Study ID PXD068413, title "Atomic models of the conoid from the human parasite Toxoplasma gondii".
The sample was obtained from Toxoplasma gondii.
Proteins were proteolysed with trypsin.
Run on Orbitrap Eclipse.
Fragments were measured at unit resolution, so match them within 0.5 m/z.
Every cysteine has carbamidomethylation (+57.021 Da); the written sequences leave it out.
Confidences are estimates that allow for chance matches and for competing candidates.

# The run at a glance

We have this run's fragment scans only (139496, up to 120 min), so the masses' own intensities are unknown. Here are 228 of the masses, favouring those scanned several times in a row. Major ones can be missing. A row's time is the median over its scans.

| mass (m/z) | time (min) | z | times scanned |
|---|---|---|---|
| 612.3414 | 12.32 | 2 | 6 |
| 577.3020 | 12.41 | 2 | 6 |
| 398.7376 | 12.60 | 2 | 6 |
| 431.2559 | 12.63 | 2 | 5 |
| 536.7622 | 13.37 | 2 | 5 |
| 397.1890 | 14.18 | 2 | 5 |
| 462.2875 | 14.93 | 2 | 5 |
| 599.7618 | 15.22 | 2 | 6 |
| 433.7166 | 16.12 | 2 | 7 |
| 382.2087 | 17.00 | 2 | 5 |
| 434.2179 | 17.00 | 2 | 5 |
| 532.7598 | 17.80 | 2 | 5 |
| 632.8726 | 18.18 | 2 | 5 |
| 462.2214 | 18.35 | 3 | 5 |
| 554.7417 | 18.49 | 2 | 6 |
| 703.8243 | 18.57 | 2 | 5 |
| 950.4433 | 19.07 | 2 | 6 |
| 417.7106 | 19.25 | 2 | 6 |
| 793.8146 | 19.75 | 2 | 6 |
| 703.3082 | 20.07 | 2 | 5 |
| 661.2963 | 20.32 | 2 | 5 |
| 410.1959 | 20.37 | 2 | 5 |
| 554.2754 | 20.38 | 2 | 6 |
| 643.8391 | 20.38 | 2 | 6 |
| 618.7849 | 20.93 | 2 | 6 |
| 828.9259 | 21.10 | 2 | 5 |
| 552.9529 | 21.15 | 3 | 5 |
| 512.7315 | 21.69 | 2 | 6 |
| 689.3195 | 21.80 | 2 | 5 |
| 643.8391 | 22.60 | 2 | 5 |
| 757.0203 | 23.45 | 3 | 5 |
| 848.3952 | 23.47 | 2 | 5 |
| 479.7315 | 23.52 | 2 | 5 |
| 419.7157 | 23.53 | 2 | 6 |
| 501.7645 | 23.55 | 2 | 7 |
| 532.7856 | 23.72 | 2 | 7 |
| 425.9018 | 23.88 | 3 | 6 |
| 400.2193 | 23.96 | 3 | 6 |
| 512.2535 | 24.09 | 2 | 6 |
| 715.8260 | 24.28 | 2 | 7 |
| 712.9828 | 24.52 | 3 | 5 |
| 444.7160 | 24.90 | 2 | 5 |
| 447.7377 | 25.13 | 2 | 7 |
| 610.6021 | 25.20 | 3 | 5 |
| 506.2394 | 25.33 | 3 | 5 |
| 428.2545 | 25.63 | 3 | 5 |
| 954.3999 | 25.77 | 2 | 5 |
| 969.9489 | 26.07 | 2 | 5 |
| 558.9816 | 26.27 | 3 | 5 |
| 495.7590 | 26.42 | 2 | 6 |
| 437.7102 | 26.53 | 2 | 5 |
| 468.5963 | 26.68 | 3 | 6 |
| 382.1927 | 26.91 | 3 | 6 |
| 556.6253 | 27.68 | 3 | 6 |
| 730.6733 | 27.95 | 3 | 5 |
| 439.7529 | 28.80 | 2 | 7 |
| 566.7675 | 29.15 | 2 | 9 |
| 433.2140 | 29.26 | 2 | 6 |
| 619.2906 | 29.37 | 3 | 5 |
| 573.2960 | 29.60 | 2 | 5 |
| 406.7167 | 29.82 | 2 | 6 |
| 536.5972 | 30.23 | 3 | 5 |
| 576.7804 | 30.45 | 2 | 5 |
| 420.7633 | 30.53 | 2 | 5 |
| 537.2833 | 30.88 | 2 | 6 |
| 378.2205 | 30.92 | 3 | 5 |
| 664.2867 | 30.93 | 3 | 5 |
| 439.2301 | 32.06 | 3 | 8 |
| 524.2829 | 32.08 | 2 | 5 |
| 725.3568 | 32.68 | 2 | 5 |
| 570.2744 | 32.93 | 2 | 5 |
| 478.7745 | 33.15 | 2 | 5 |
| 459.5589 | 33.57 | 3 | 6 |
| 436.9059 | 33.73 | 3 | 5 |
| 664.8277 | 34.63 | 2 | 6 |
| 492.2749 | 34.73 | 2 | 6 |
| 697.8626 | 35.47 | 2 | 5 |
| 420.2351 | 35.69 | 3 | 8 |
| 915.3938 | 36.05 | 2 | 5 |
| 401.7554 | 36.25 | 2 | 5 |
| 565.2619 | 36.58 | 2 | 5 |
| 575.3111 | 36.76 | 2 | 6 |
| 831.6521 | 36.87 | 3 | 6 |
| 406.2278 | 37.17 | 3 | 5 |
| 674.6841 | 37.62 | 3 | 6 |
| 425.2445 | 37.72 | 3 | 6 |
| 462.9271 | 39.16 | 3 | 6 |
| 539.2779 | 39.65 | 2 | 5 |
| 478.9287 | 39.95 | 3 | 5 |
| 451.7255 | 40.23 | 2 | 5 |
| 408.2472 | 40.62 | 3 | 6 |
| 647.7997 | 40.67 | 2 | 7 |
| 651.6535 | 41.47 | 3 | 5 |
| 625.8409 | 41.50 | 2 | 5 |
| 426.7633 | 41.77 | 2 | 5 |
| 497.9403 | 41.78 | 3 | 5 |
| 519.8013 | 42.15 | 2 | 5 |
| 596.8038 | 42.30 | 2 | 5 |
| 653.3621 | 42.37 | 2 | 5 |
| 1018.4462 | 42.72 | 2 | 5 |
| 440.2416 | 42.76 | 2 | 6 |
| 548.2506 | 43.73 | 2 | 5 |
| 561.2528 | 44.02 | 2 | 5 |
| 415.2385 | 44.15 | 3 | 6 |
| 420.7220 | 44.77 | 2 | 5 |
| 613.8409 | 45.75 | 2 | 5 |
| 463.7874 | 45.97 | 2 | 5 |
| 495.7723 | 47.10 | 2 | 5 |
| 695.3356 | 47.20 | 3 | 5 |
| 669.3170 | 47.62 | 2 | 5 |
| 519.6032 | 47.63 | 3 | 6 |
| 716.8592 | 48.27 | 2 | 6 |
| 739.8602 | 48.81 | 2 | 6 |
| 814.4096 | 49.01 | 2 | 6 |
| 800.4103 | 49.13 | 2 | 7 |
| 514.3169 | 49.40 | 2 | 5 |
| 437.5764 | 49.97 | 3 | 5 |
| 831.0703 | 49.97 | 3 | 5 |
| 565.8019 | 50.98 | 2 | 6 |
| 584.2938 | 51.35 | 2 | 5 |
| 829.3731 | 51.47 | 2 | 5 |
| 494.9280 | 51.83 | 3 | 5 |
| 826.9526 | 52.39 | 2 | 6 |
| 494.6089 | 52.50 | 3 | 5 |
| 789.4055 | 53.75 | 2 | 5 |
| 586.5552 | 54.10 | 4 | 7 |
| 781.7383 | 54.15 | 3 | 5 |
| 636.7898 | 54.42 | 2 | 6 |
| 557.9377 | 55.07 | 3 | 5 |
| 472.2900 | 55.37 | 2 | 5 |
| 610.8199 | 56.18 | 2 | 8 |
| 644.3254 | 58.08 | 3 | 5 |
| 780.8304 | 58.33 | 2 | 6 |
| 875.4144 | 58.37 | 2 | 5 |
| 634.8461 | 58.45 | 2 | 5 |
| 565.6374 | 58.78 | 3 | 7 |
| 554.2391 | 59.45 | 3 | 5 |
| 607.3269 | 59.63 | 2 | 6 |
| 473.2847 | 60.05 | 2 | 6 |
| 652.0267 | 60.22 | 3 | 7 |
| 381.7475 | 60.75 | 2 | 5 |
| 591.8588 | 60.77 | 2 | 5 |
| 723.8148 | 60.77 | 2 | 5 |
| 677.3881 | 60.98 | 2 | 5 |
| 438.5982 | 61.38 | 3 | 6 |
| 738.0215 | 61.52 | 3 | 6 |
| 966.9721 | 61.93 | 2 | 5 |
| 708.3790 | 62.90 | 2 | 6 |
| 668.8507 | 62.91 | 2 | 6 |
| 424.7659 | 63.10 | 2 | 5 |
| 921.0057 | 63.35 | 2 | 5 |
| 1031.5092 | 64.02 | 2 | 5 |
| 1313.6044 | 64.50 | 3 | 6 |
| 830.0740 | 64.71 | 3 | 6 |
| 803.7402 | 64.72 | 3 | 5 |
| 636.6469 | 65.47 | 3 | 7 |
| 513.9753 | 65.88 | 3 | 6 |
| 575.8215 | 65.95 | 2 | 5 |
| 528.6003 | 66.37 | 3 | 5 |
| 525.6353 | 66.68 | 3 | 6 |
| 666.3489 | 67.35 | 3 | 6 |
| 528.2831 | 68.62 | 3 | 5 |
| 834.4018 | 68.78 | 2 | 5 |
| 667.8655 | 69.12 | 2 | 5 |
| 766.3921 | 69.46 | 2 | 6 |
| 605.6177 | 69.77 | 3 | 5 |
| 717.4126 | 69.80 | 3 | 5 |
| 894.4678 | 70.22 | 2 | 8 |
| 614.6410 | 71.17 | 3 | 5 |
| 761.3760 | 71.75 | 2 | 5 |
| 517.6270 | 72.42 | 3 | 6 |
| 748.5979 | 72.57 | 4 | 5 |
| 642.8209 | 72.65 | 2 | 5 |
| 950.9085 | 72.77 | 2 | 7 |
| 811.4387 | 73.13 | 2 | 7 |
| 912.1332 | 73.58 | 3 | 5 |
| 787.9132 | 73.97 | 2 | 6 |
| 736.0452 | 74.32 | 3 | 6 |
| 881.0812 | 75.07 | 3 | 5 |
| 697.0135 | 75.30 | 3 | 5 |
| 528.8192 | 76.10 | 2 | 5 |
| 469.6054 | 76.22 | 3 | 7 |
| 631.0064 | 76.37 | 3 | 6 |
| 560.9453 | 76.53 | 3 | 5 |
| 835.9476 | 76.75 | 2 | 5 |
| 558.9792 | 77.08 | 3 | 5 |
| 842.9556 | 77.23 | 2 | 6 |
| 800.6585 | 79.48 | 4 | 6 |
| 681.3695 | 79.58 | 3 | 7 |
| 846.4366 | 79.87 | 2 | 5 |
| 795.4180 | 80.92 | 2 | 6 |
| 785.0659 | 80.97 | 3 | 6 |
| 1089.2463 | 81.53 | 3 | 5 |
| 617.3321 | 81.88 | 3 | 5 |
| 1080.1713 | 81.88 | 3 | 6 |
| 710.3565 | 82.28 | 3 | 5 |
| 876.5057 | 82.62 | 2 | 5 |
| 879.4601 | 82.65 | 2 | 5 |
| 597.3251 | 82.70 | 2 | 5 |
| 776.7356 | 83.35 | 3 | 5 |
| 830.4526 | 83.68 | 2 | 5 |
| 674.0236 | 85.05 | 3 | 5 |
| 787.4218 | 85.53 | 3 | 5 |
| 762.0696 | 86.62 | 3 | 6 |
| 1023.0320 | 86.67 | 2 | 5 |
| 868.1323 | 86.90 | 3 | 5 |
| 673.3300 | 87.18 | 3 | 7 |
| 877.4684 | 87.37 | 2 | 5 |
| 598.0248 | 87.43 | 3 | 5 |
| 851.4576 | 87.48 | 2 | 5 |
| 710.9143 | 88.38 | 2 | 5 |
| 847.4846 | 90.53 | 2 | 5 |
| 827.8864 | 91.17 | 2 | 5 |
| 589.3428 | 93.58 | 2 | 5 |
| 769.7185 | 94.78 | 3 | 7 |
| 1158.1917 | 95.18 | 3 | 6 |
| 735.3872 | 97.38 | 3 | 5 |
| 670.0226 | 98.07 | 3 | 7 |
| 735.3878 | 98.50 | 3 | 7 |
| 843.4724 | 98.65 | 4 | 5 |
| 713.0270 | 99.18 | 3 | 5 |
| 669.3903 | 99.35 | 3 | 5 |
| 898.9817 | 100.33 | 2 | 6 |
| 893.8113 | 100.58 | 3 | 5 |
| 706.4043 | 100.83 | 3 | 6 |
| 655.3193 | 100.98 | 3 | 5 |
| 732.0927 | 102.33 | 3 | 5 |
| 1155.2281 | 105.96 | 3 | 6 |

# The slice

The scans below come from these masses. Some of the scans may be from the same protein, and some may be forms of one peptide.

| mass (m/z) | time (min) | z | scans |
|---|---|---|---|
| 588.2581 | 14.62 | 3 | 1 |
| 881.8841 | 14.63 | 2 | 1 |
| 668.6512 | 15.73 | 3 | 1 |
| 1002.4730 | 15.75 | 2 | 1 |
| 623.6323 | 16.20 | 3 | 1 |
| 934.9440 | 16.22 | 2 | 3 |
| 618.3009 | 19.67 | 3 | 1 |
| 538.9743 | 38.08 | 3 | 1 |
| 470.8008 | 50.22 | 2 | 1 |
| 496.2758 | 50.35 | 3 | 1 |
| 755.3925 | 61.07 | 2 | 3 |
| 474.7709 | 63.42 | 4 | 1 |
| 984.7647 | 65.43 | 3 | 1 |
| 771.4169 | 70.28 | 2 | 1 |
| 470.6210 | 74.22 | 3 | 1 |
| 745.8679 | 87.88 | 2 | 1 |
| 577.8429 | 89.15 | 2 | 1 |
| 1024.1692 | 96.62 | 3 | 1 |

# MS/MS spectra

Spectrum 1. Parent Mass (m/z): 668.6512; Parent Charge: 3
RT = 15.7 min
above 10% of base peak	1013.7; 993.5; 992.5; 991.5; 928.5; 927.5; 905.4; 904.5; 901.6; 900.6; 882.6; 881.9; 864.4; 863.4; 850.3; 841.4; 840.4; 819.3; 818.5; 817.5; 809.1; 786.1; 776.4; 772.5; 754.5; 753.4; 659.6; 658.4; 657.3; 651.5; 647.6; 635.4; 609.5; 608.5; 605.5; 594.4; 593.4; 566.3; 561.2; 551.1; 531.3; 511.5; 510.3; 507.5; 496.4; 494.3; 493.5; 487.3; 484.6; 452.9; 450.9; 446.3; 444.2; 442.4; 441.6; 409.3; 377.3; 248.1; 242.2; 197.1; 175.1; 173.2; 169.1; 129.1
Peptide: LKKPVSCSISSCM[+15.9949]TM[+15.9949]SR [0.99]
Labelled peaks: y1 at 175.1; b2 at 242.2; y3 at 409.3; b8++ at 450.9; y7++ at 452.9; y8++ at 496.4; b9++ at 507.5; y4 at 510.3; y4 iso1 at 511.5; b10++ at 551.1; y5 at 657.3; y15++ at 881.9; b8 at 900.6; b8 iso1 at 901.6; y7 at 904.5; y7 iso1 at 905.4; y8 at 991.5; y8 iso1 at 992.5; b9 at 1013.7

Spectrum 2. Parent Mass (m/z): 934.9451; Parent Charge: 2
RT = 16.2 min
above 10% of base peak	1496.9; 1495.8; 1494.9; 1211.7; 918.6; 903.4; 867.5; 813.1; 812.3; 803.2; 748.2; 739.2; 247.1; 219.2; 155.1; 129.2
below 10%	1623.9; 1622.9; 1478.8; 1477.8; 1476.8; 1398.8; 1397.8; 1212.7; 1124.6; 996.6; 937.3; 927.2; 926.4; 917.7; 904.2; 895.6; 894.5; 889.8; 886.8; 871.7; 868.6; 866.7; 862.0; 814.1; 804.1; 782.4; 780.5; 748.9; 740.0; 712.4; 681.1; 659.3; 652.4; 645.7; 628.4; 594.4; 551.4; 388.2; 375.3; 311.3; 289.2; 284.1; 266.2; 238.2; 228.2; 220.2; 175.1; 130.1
Peptide: M[+15.9949]VKPGESQESQTYVNR [0.99]
Labelled peaks: y1 at 175.1; a2 at 219.2; b2 at 247.1; y2 at 289.2; b3 at 375.3; y3 at 388.2; y4 at 551.4; y5 at 652.4; y13-H2O++ at 739.2; y13++ at 748.2; y6 at 780.5; y14-H2O++ at 803.2; y14++ at 812.3; y7 at 867.5; y7 iso1 at 868.6; y8 at 996.6; y9 at 1124.6; y10 at 1211.7; y10 iso1 at 1212.7; y12 at 1397.8; y12 iso1 at 1398.8; y13-H2O at 1476.8; y13 at 1494.9; y13 iso1 at 1495.8; y14 at 1622.9; y14 iso1 at 1623.9

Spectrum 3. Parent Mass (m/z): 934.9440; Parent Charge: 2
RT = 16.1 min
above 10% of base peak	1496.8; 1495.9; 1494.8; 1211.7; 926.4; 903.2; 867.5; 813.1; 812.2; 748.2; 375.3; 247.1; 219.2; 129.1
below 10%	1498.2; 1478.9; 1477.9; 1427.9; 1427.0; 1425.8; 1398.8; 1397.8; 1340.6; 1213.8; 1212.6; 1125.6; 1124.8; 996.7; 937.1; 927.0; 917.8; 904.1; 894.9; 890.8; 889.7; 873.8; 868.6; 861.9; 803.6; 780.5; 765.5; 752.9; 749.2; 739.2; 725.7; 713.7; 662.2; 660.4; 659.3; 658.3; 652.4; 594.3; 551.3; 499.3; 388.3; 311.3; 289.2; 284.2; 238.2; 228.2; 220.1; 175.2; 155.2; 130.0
Same precursor as scan 2 and at about the same time. The peaks in common include scan 2's y7, y8, y9, y10, y12, y13, y13++ and y14++.
Peptide: M[+15.9949]VKPGESQESQTYVNR [0.99]
Labelled peaks: y1 at 175.2; a2 at 219.2; b2 at 247.1; y2 at 289.2; b3 at 375.3; y3 at 388.3; y4 at 551.3; y5 at 652.4; b6 at 658.3; y13++ at 748.2; y6 at 780.5; y14++ at 812.2; y7 at 867.5; y7 iso1 at 868.6; y8 at 996.7; y9 at 1124.8; y10 at 1211.7; y10 iso1 at 1212.6; y11 at 1340.6; y12 at 1397.8; y12 iso1 at 1398.8; y13-NH3 at 1477.9; y13-NH3 iso1 at 1478.9; y13 at 1494.8; y13 iso1 at 1495.9

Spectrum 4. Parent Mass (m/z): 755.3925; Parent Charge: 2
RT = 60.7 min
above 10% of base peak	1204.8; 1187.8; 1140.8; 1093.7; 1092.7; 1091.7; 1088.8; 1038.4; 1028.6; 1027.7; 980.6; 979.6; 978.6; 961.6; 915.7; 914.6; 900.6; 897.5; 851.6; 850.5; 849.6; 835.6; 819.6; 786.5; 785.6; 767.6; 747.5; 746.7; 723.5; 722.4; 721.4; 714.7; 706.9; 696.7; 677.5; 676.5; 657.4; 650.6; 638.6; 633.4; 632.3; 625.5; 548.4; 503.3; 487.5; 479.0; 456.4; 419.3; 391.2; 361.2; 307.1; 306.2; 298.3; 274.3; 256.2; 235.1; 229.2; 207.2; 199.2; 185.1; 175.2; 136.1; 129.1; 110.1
Peptide: YAALLEQAM[+15.9949]QTVR [0.99]
Labelled peaks: y1 at 175.2; a2 at 207.2; b2 at 235.1; y2-H2O at 256.2; y2 at 274.3; b3 at 306.2; a4 at 391.2; b4 at 419.3; y4 at 503.3; y5-H2O at 632.3; y11++ at 638.6; y6 at 721.4; y6 iso1 at 722.4; parent-H2O++ at 746.7; y7 at 849.6; y7 iso1 at 850.5; y8 at 978.6; y8 iso1 at 979.6; y9 at 1091.7; y9 iso1 at 1092.7; y10 at 1204.8

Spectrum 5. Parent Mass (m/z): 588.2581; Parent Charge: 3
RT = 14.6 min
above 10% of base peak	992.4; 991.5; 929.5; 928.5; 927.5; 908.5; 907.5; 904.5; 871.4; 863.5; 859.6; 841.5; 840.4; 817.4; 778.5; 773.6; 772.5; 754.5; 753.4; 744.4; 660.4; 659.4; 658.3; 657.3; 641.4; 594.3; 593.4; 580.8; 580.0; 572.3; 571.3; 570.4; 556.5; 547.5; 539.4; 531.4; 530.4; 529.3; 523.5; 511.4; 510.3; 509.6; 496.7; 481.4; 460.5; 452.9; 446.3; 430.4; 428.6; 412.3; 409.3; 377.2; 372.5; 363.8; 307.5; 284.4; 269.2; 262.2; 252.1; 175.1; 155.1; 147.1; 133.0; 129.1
Compared with scan 1, this peptide measures about 241.18 Da lighter. Shared peaks include scan 1's y1, y3, y4, y5, y7, y7++ and y8. Moved by the same mass, divided by the ion's charge: that scan's b8 to 659.4 (b6 here), b9 to 772.5 (b7 here), b10++ to 430.4 (b8++ here).
Peptide: KPVSCSISSCM[+15.9949]TM[+15.9949]SR [0.99]
Labelled peaks: y1 at 175.1; y2 at 262.2; y3 at 409.3; b4 at 412.3; b8++ at 430.4; y7++ at 452.9; y4 at 510.3; b5 at 572.3; b6-H2O at 641.4; y5 at 657.3; b6 at 659.4; b6 iso1 at 660.4; b7 at 772.5; b7 iso1 at 773.6; y6 at 817.4; b8 at 859.6; y7 at 904.5; y8 at 991.5; y8 iso1 at 992.4

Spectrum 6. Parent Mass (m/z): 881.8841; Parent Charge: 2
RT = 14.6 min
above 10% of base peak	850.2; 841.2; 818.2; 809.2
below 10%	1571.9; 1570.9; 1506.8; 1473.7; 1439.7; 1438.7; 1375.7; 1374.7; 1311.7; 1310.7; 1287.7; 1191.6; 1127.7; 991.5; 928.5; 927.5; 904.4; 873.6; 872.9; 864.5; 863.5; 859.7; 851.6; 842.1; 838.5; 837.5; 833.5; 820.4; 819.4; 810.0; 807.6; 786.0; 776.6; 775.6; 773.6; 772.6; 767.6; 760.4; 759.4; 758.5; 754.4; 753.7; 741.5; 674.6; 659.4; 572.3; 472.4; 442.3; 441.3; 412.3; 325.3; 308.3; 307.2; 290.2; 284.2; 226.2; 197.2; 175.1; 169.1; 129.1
Same neutral mass as scan 5, in a different charge state and at about the same time. Recurring here: that scan's b4, b5, b6, b7, b8, y1, y7 and y8.
Peptide: KPVSCSISSCM[+15.9949]TM[+15.9949]SR [0.99]
Labelled peaks: y1 at 175.1; b2 at 226.2; b3-H2O at 307.2; b3 at 325.3; b4 at 412.3; b5 at 572.3; b6 at 659.4; b7-H2O at 754.4; b7 at 772.6; b7 iso1 at 773.6; y14-H2O++ at 809.2; y14++ at 818.2; b8 at 859.7; parent-H2O++ at 872.9; y7 at 904.4; y8 at 991.5; y10 at 1191.6; y12 at 1438.7; y12 iso1 at 1439.7; a13 at 1473.7; b14-H2O at 1570.9

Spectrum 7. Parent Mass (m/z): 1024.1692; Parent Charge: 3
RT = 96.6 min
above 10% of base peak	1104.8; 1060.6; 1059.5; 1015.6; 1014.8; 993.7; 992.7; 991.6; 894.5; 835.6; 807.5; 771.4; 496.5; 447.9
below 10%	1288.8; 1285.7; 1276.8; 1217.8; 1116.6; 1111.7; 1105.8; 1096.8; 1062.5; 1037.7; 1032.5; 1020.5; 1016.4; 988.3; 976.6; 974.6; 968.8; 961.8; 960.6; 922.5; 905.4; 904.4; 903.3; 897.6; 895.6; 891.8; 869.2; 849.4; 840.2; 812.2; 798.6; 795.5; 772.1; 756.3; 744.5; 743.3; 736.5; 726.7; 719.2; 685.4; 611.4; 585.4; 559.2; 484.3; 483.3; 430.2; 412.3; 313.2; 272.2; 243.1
Peptide: GPECDPSCGVGPAGEAAGLALLPPPSLVEPR [0.90]
Labelled peaks: y2 at 272.2; y8++ at 447.9; y9++ at 496.5; b5 at 559.2; b7 at 743.3; b16++ at 771.4; b18++ at 835.6; y8 at 894.5; y8 iso1 at 895.6; b8 at 903.3; b9 at 960.6; y9-NH3 at 974.6; y9 at 991.6; y9 iso1 at 992.7; b10 at 1059.5; b10 iso1 at 1060.6; y10 at 1104.8; y10 iso1 at 1105.8; b11 at 1116.6; y11 at 1217.8; y12 at 1288.8

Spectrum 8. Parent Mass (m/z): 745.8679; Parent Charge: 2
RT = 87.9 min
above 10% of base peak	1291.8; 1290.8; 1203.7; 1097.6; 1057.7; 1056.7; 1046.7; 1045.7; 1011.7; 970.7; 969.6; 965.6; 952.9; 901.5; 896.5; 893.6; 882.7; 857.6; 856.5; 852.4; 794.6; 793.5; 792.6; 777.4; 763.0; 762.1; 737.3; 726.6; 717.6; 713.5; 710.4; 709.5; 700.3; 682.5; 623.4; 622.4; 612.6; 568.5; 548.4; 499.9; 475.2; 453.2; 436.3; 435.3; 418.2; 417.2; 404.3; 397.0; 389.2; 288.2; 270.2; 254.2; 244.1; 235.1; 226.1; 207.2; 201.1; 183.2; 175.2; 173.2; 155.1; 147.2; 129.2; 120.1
Peptide: AESFSLFSFASAAR [0.99]
Labelled peaks: imm(F) at 120.1; a2 at 173.2; y1 at 175.2; b2-H2O at 183.2; b2 at 201.1; b3-H2O at 270.2; b3 at 288.2; y4 at 404.3; b4-H2O at 417.2; b4 at 435.3; y5 at 475.2; y6 at 622.4; y6 iso1 at 623.4; y7 at 709.5; y8 at 856.5; y8 iso1 at 857.6; y9 at 969.6; y9 iso1 at 970.7; y10 at 1056.7; y10 iso1 at 1057.7; y11 at 1203.7; y12 at 1290.8; y12 iso1 at 1291.8

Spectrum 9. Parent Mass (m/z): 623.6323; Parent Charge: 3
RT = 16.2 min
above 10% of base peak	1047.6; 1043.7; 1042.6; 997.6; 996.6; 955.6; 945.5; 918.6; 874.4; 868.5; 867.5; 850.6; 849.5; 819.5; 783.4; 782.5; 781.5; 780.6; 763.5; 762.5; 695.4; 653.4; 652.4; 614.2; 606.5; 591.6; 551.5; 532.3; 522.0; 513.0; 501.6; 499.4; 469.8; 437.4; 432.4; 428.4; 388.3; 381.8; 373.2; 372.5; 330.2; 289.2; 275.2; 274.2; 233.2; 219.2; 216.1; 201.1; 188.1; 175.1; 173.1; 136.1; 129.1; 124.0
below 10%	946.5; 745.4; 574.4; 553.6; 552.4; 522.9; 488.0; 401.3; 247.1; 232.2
The same neutral mass as scan 2, in a different charge state and at about the same time. Recurring here: that scan's y1, y2, y3, y4, y5, y6, y7 and y8.
Peptide: M[+15.9949]VKPGESQESQTYVNR [0.99]
Labelled peaks: imm(Y) at 136.1; y1 at 175.1; a2 at 219.2; b2 at 247.1; y2 at 289.2; b7++ at 373.2; y3 at 388.3; b8-H2O++ at 428.4; b8++ at 437.4; y4 at 551.5; y4 iso1 at 552.4; y10++ at 606.5; y5 at 652.4; y5 iso1 at 653.4; b7 at 745.4; y6-H2O at 762.5; y6 at 780.6; y6 iso1 at 781.5; y7-H2O at 849.5; y7 at 867.5; y7 iso1 at 868.5; y8 at 996.6; y8 iso1 at 997.6

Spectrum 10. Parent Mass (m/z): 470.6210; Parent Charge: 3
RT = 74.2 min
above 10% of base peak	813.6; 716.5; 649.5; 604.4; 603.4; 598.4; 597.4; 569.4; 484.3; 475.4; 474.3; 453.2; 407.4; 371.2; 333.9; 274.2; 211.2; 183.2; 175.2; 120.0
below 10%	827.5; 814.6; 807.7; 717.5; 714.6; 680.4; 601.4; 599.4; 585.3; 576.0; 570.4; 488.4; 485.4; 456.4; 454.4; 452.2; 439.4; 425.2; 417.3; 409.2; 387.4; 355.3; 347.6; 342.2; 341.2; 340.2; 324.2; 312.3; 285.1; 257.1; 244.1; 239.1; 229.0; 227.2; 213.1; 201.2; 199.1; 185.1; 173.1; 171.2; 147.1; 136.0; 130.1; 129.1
Peptide: VRDLLPIESLVR [0.99]
Labelled peaks: y1 at 175.2; b2-NH3 at 239.1; y2 at 274.2; b3 at 371.2; y3 at 387.4; y7++ at 407.4; y4-H2O or a4 at 456.4; y4 at 474.3; y4 iso1 at 475.4; b4 at 484.3; b4 iso1 at 485.4; y5-H2O at 585.3; b5 at 597.4; b5 iso1 at 598.4; y5 at 603.4; y5 iso1 at 604.4; y6 at 716.5; y6 iso1 at 717.5; b7 at 807.7; y7 at 813.6; y7 iso1 at 814.6

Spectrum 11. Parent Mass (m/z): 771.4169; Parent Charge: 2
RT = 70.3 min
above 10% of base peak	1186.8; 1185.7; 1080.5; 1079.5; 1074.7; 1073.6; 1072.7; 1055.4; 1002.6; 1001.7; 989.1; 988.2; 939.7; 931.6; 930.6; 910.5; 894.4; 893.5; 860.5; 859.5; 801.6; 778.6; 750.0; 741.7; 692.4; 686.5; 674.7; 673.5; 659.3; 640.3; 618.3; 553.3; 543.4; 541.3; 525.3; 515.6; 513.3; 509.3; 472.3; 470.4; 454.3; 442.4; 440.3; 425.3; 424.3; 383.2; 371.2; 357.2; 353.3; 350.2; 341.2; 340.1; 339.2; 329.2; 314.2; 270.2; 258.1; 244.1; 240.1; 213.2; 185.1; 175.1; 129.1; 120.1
Peptide: NELLAAAGESAAAVVR [0.99]
Labelled peaks: y1 at 175.1; b2 at 244.1; a3 at 329.2; b3-H2O at 339.2; b3 at 357.2; a4 at 442.4; b4 at 470.4; a5 at 513.3; b5 at 541.3; y7 at 673.5; y9 at 859.5; y9 iso1 at 860.5; y10 at 930.6; y11 at 1001.7; y11 iso1 at 1002.6; y12 at 1072.7; y13 at 1185.7

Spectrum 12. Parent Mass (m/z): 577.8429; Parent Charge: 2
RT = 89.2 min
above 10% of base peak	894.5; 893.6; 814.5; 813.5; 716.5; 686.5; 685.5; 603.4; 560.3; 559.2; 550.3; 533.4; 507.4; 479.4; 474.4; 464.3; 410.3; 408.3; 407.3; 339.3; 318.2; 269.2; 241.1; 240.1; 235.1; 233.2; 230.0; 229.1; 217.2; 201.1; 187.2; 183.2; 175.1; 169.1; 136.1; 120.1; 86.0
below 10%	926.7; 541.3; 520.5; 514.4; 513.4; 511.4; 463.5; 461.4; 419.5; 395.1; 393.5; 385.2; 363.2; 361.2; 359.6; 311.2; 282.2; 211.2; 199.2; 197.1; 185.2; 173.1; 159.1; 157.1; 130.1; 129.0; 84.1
Compared with scan 10, this peptide measures about 255.17 Da lighter. Recurring here: that scan's y1, y4, y5, y6, y7 and y7++. Shifted by that mass: that scan's b4 to 229.1 (b2 here).
Peptide: DLLPIESLVR [0.99]
Labelled peaks: imm(L/I) at 86.0; y1-H2O at 157.1; y1 at 175.1; a2 at 201.1; b2-H2O at 211.2; b2 at 229.1; y7++ at 407.3; y4 at 474.4; y9++ at 520.5; y5 at 603.4; y6 at 716.5; y7 at 813.5; y7 iso1 at 814.5; y8 at 926.7

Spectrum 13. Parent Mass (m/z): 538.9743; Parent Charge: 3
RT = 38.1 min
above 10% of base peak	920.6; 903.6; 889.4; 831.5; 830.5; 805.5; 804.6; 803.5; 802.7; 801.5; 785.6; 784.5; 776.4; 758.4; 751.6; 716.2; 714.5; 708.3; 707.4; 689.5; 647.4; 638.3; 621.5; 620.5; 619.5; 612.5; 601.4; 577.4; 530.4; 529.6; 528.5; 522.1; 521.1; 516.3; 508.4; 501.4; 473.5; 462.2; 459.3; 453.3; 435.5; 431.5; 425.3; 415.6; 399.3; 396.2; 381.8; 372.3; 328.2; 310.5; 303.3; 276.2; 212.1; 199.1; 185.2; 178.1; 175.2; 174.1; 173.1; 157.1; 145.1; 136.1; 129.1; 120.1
Peptide: IATAEQSLQTLSPKK [0.90]
Labelled peaks: y1-H2O at 129.1; a2 at 157.1; b2 at 185.2; y3 at 372.3; y4 at 459.3; y9++ or y14+++ at 501.4; b10++ at 522.1; y13++ at 716.2; y14++ at 751.6; y7 at 801.5

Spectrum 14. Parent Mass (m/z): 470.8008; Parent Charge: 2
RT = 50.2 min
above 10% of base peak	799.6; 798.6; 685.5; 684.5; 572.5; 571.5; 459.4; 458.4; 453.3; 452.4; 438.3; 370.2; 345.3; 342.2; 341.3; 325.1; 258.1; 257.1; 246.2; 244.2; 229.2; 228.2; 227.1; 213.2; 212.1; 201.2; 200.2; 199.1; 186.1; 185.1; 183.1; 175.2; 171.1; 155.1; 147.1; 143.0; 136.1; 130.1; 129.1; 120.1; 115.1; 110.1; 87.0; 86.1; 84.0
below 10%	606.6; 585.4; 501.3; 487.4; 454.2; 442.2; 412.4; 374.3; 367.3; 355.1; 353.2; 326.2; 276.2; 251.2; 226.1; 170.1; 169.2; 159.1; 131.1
Peptide: AANLLLVAR [0.99]
Labelled peaks: imm(L/I) at 86.1; a2 at 115.1; b2 at 143.0; y1 at 175.2; y2-H2O at 228.2; a3 or y2-NH3 at 229.2; y2 at 246.2; b3 at 257.1; y3 at 345.3; b4-NH3 at 353.2; b4 at 370.2; y4 at 458.4; y4 iso1 at 459.4; y5 at 571.5; y5 iso1 at 572.5; y6 at 684.5; y6 iso1 at 685.5; y7 at 798.6; y7 iso1 at 799.6

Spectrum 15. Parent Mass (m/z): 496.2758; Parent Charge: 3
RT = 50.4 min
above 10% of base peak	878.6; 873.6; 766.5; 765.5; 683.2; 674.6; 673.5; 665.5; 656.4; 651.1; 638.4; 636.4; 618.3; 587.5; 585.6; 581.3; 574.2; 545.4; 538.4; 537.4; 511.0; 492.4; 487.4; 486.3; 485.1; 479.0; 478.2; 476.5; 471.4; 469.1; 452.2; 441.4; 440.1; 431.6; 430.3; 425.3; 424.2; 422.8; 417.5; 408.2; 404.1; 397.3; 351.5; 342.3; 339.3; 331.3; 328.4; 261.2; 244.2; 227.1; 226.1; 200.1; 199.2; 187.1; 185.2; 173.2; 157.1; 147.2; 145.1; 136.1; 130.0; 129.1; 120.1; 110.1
Against scan 13, this peptide measures about 128.10 Da lighter. Recurring here: that scan's b2. Shifted by that mass: that scan's y3 to 244.2 (y2 here), y4 to 331.3 (y3 here), y7 to 673.5 (y6 here).
Peptide: IATAEQSLQTLSPK [0.99]
Labelled peaks: y1-H2O at 129.1; y1 at 147.2; a2 at 157.1; b2 at 185.2; y2 at 244.2; y3 at 331.3; b4-H2O at 339.3; b7-H2O++ at 342.3; b7++ at 351.5; b5 at 486.3; y5 at 545.4; y6 at 673.5; y6 iso1 at 674.6; y8 at 873.6

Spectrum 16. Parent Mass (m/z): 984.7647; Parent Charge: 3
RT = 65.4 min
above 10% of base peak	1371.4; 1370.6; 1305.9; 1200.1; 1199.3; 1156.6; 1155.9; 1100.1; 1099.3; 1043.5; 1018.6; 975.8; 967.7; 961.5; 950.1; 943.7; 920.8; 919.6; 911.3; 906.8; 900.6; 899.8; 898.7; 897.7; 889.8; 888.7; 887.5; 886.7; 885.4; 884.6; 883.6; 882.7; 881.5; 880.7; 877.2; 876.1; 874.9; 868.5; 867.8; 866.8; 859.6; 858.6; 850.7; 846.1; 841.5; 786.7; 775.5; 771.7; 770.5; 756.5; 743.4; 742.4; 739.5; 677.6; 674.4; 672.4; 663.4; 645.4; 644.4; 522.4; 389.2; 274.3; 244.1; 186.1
Peptide: NVDNLSLANISGGGGNDDDDGYDERDVR [0.90]
Labelled peaks: a2 at 186.1; y2 at 274.3; y3 at 389.2; y5 at 674.4; b16++ at 742.4; b7 at 756.5; y17++ at 906.8; y18++ at 950.1; y21++ at 1099.3; y22++ at 1155.9; y23++ at 1199.3

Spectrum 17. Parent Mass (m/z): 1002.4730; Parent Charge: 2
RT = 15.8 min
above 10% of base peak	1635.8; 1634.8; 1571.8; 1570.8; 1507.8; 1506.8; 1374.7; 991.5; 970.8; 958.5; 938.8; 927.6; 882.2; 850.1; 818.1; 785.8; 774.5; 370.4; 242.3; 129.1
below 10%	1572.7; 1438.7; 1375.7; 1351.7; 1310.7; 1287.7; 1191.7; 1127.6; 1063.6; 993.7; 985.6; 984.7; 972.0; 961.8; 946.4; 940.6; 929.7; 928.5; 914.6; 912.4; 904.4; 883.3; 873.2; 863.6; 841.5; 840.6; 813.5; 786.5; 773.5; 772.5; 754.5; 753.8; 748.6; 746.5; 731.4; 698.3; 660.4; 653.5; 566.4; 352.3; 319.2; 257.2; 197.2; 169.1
Same neutral mass as scan 1, at another charge and at about the same time. Shared peaks include that scan's b2, y7, y8 and y15++.
Peptide: LKKPVSCSISSCM[+15.9949]TM[+15.9949]SR [0.99]
Labelled peaks: b2 at 242.3; b3-H2O at 352.3; b3 at 370.4; b5 at 566.4; b6 at 653.5; b7 at 813.5; y14++ at 818.1; y15++ at 882.2; y7 at 904.4; y8 at 991.5; parent-H2O++ at 993.7; y10 at 1191.7; y11 at 1351.7; y12 at 1438.7; y14 at 1634.8; y14 iso1 at 1635.8

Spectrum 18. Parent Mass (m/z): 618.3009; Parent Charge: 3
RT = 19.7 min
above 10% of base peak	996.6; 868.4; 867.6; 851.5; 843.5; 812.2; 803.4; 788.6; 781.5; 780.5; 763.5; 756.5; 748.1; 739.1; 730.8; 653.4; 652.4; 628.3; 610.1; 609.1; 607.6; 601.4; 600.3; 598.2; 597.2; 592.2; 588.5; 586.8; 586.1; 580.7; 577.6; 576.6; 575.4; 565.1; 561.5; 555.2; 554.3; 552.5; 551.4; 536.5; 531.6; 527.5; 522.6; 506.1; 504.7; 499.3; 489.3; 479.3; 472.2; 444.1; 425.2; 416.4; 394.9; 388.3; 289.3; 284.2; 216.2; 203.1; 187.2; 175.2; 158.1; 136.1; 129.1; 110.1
Compared with scan 3, this peptide measures about 15.99 Da lighter. The peaks in common include that scan's y3, y4, y5, y6, y7, y8, y13++ and y14++.
Peptide: MVKPGESQESQTYVNR [0.99]
Labelled peaks: imm(Y) at 136.1; y1 at 175.2; a2 at 203.1; y2 at 289.3; y3 at 388.3; y4 at 551.4; y4 iso1 at 552.5; y5 at 652.4; y5 iso1 at 653.4; y13++ at 748.1; y6-NH3 at 763.5; y6 at 780.5; y6 iso1 at 781.5; y14++ at 812.2; y7 at 867.6; y7 iso1 at 868.4; y8 at 996.6

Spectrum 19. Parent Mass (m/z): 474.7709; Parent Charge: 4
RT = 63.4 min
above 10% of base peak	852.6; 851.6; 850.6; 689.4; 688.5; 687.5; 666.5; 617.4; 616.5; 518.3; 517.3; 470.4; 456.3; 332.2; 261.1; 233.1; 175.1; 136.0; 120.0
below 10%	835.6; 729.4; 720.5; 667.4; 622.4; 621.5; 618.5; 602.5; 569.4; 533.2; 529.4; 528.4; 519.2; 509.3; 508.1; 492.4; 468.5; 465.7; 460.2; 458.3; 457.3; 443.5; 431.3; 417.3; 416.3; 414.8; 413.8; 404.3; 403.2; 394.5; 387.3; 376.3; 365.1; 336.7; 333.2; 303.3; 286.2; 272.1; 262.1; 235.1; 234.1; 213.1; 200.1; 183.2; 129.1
Peptide: FHPHPLPLPPPPLSPPR [0.99]
Labelled peaks: imm(F) at 120.0; y1 at 175.1; y2 at 272.1; y4 at 456.3; y5 at 569.4; y6 at 666.5; y6 iso1 at 667.4; b6 at 729.4

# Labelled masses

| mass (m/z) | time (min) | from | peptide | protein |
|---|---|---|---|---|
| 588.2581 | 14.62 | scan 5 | KPVSCSISSCM[+15.9949]TM[+15.9949]SR | Uncharacterized protein (A0A7J6JXT7) |
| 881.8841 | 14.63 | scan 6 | KPVSCSISSCM[+15.9949]TM[+15.9949]SR | Uncharacterized protein (A0A7J6JXT7) |
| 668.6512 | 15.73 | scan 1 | LKKPVSCSISSCM[+15.9949]TM[+15.9949]SR | Uncharacterized protein (A0A7J6JXT7) |
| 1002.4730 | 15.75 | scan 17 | LKKPVSCSISSCM[+15.9949]TM[+15.9949]SR | Uncharacterized protein (A0A7J6JXT7) |
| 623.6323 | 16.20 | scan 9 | M[+15.9949]VKPGESQESQTYVNR | Uncharacterized protein (A0A125YZQ5) |
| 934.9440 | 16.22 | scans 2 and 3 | M[+15.9949]VKPGESQESQTYVNR | Uncharacterized protein (A0A125YZQ5) |
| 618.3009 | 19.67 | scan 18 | MVKPGESQESQTYVNR | Uncharacterized protein (A0A125YZQ5) |
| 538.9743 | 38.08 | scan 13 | IATAEQSLQTLSPKK | Uncharacterized protein (A0A7J6JXT7) |
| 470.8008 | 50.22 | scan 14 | AANLLLVAR | Uncharacterized protein (S8EU00) |
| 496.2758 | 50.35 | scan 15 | IATAEQSLQTLSPK | Uncharacterized protein (A0A7J6JXT7) |
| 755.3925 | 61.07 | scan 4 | YAALLEQAM[+15.9949]QTVR | Uncharacterized protein (A0A7J6JXT7) |
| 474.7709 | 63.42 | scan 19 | FHPHPLPLPPPPLSPPR | Uncharacterized protein (S8EU00) |
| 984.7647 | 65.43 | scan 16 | NVDNLSLANISGGGGNDDDDGYDERDVR | Uncharacterized protein (A0A7J6JXT7) |
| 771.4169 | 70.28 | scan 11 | NELLAAAGESAAAVVR | Uncharacterized protein (S8EU00) |
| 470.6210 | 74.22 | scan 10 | VRDLLPIESLVR | Uncharacterized protein (S8EU00) |
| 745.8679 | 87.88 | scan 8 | AESFSLFSFASAAR | Uncharacterized protein (S8EU00) |
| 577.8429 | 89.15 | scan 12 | DLLPIESLVR | Uncharacterized protein (S8EU00) |
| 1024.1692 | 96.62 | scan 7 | GPECDPSCGVGPAGEAAGLALLPPPSLVEPR | Uncharacterized protein (S8EU00) |

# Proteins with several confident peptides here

- Scans 1, 4, 5, 6, 13, 15, 16 and 17: 6 peptides of Uncharacterized protein (TGRH88_053260, A0A7J6JXT7). These scans cover residues 86-102, 112-124, 134-148 and 183-210 of its 213 residues.
- Scans 7, 8, 10, 11, 12, 14 and 19: 7 peptides of Uncharacterized protein (TGME49_223500, S8EU00). These scans cover residues 281-297, 340-370, 411-422, 668-681, 774-782 and 903-918 of its 1112 residues.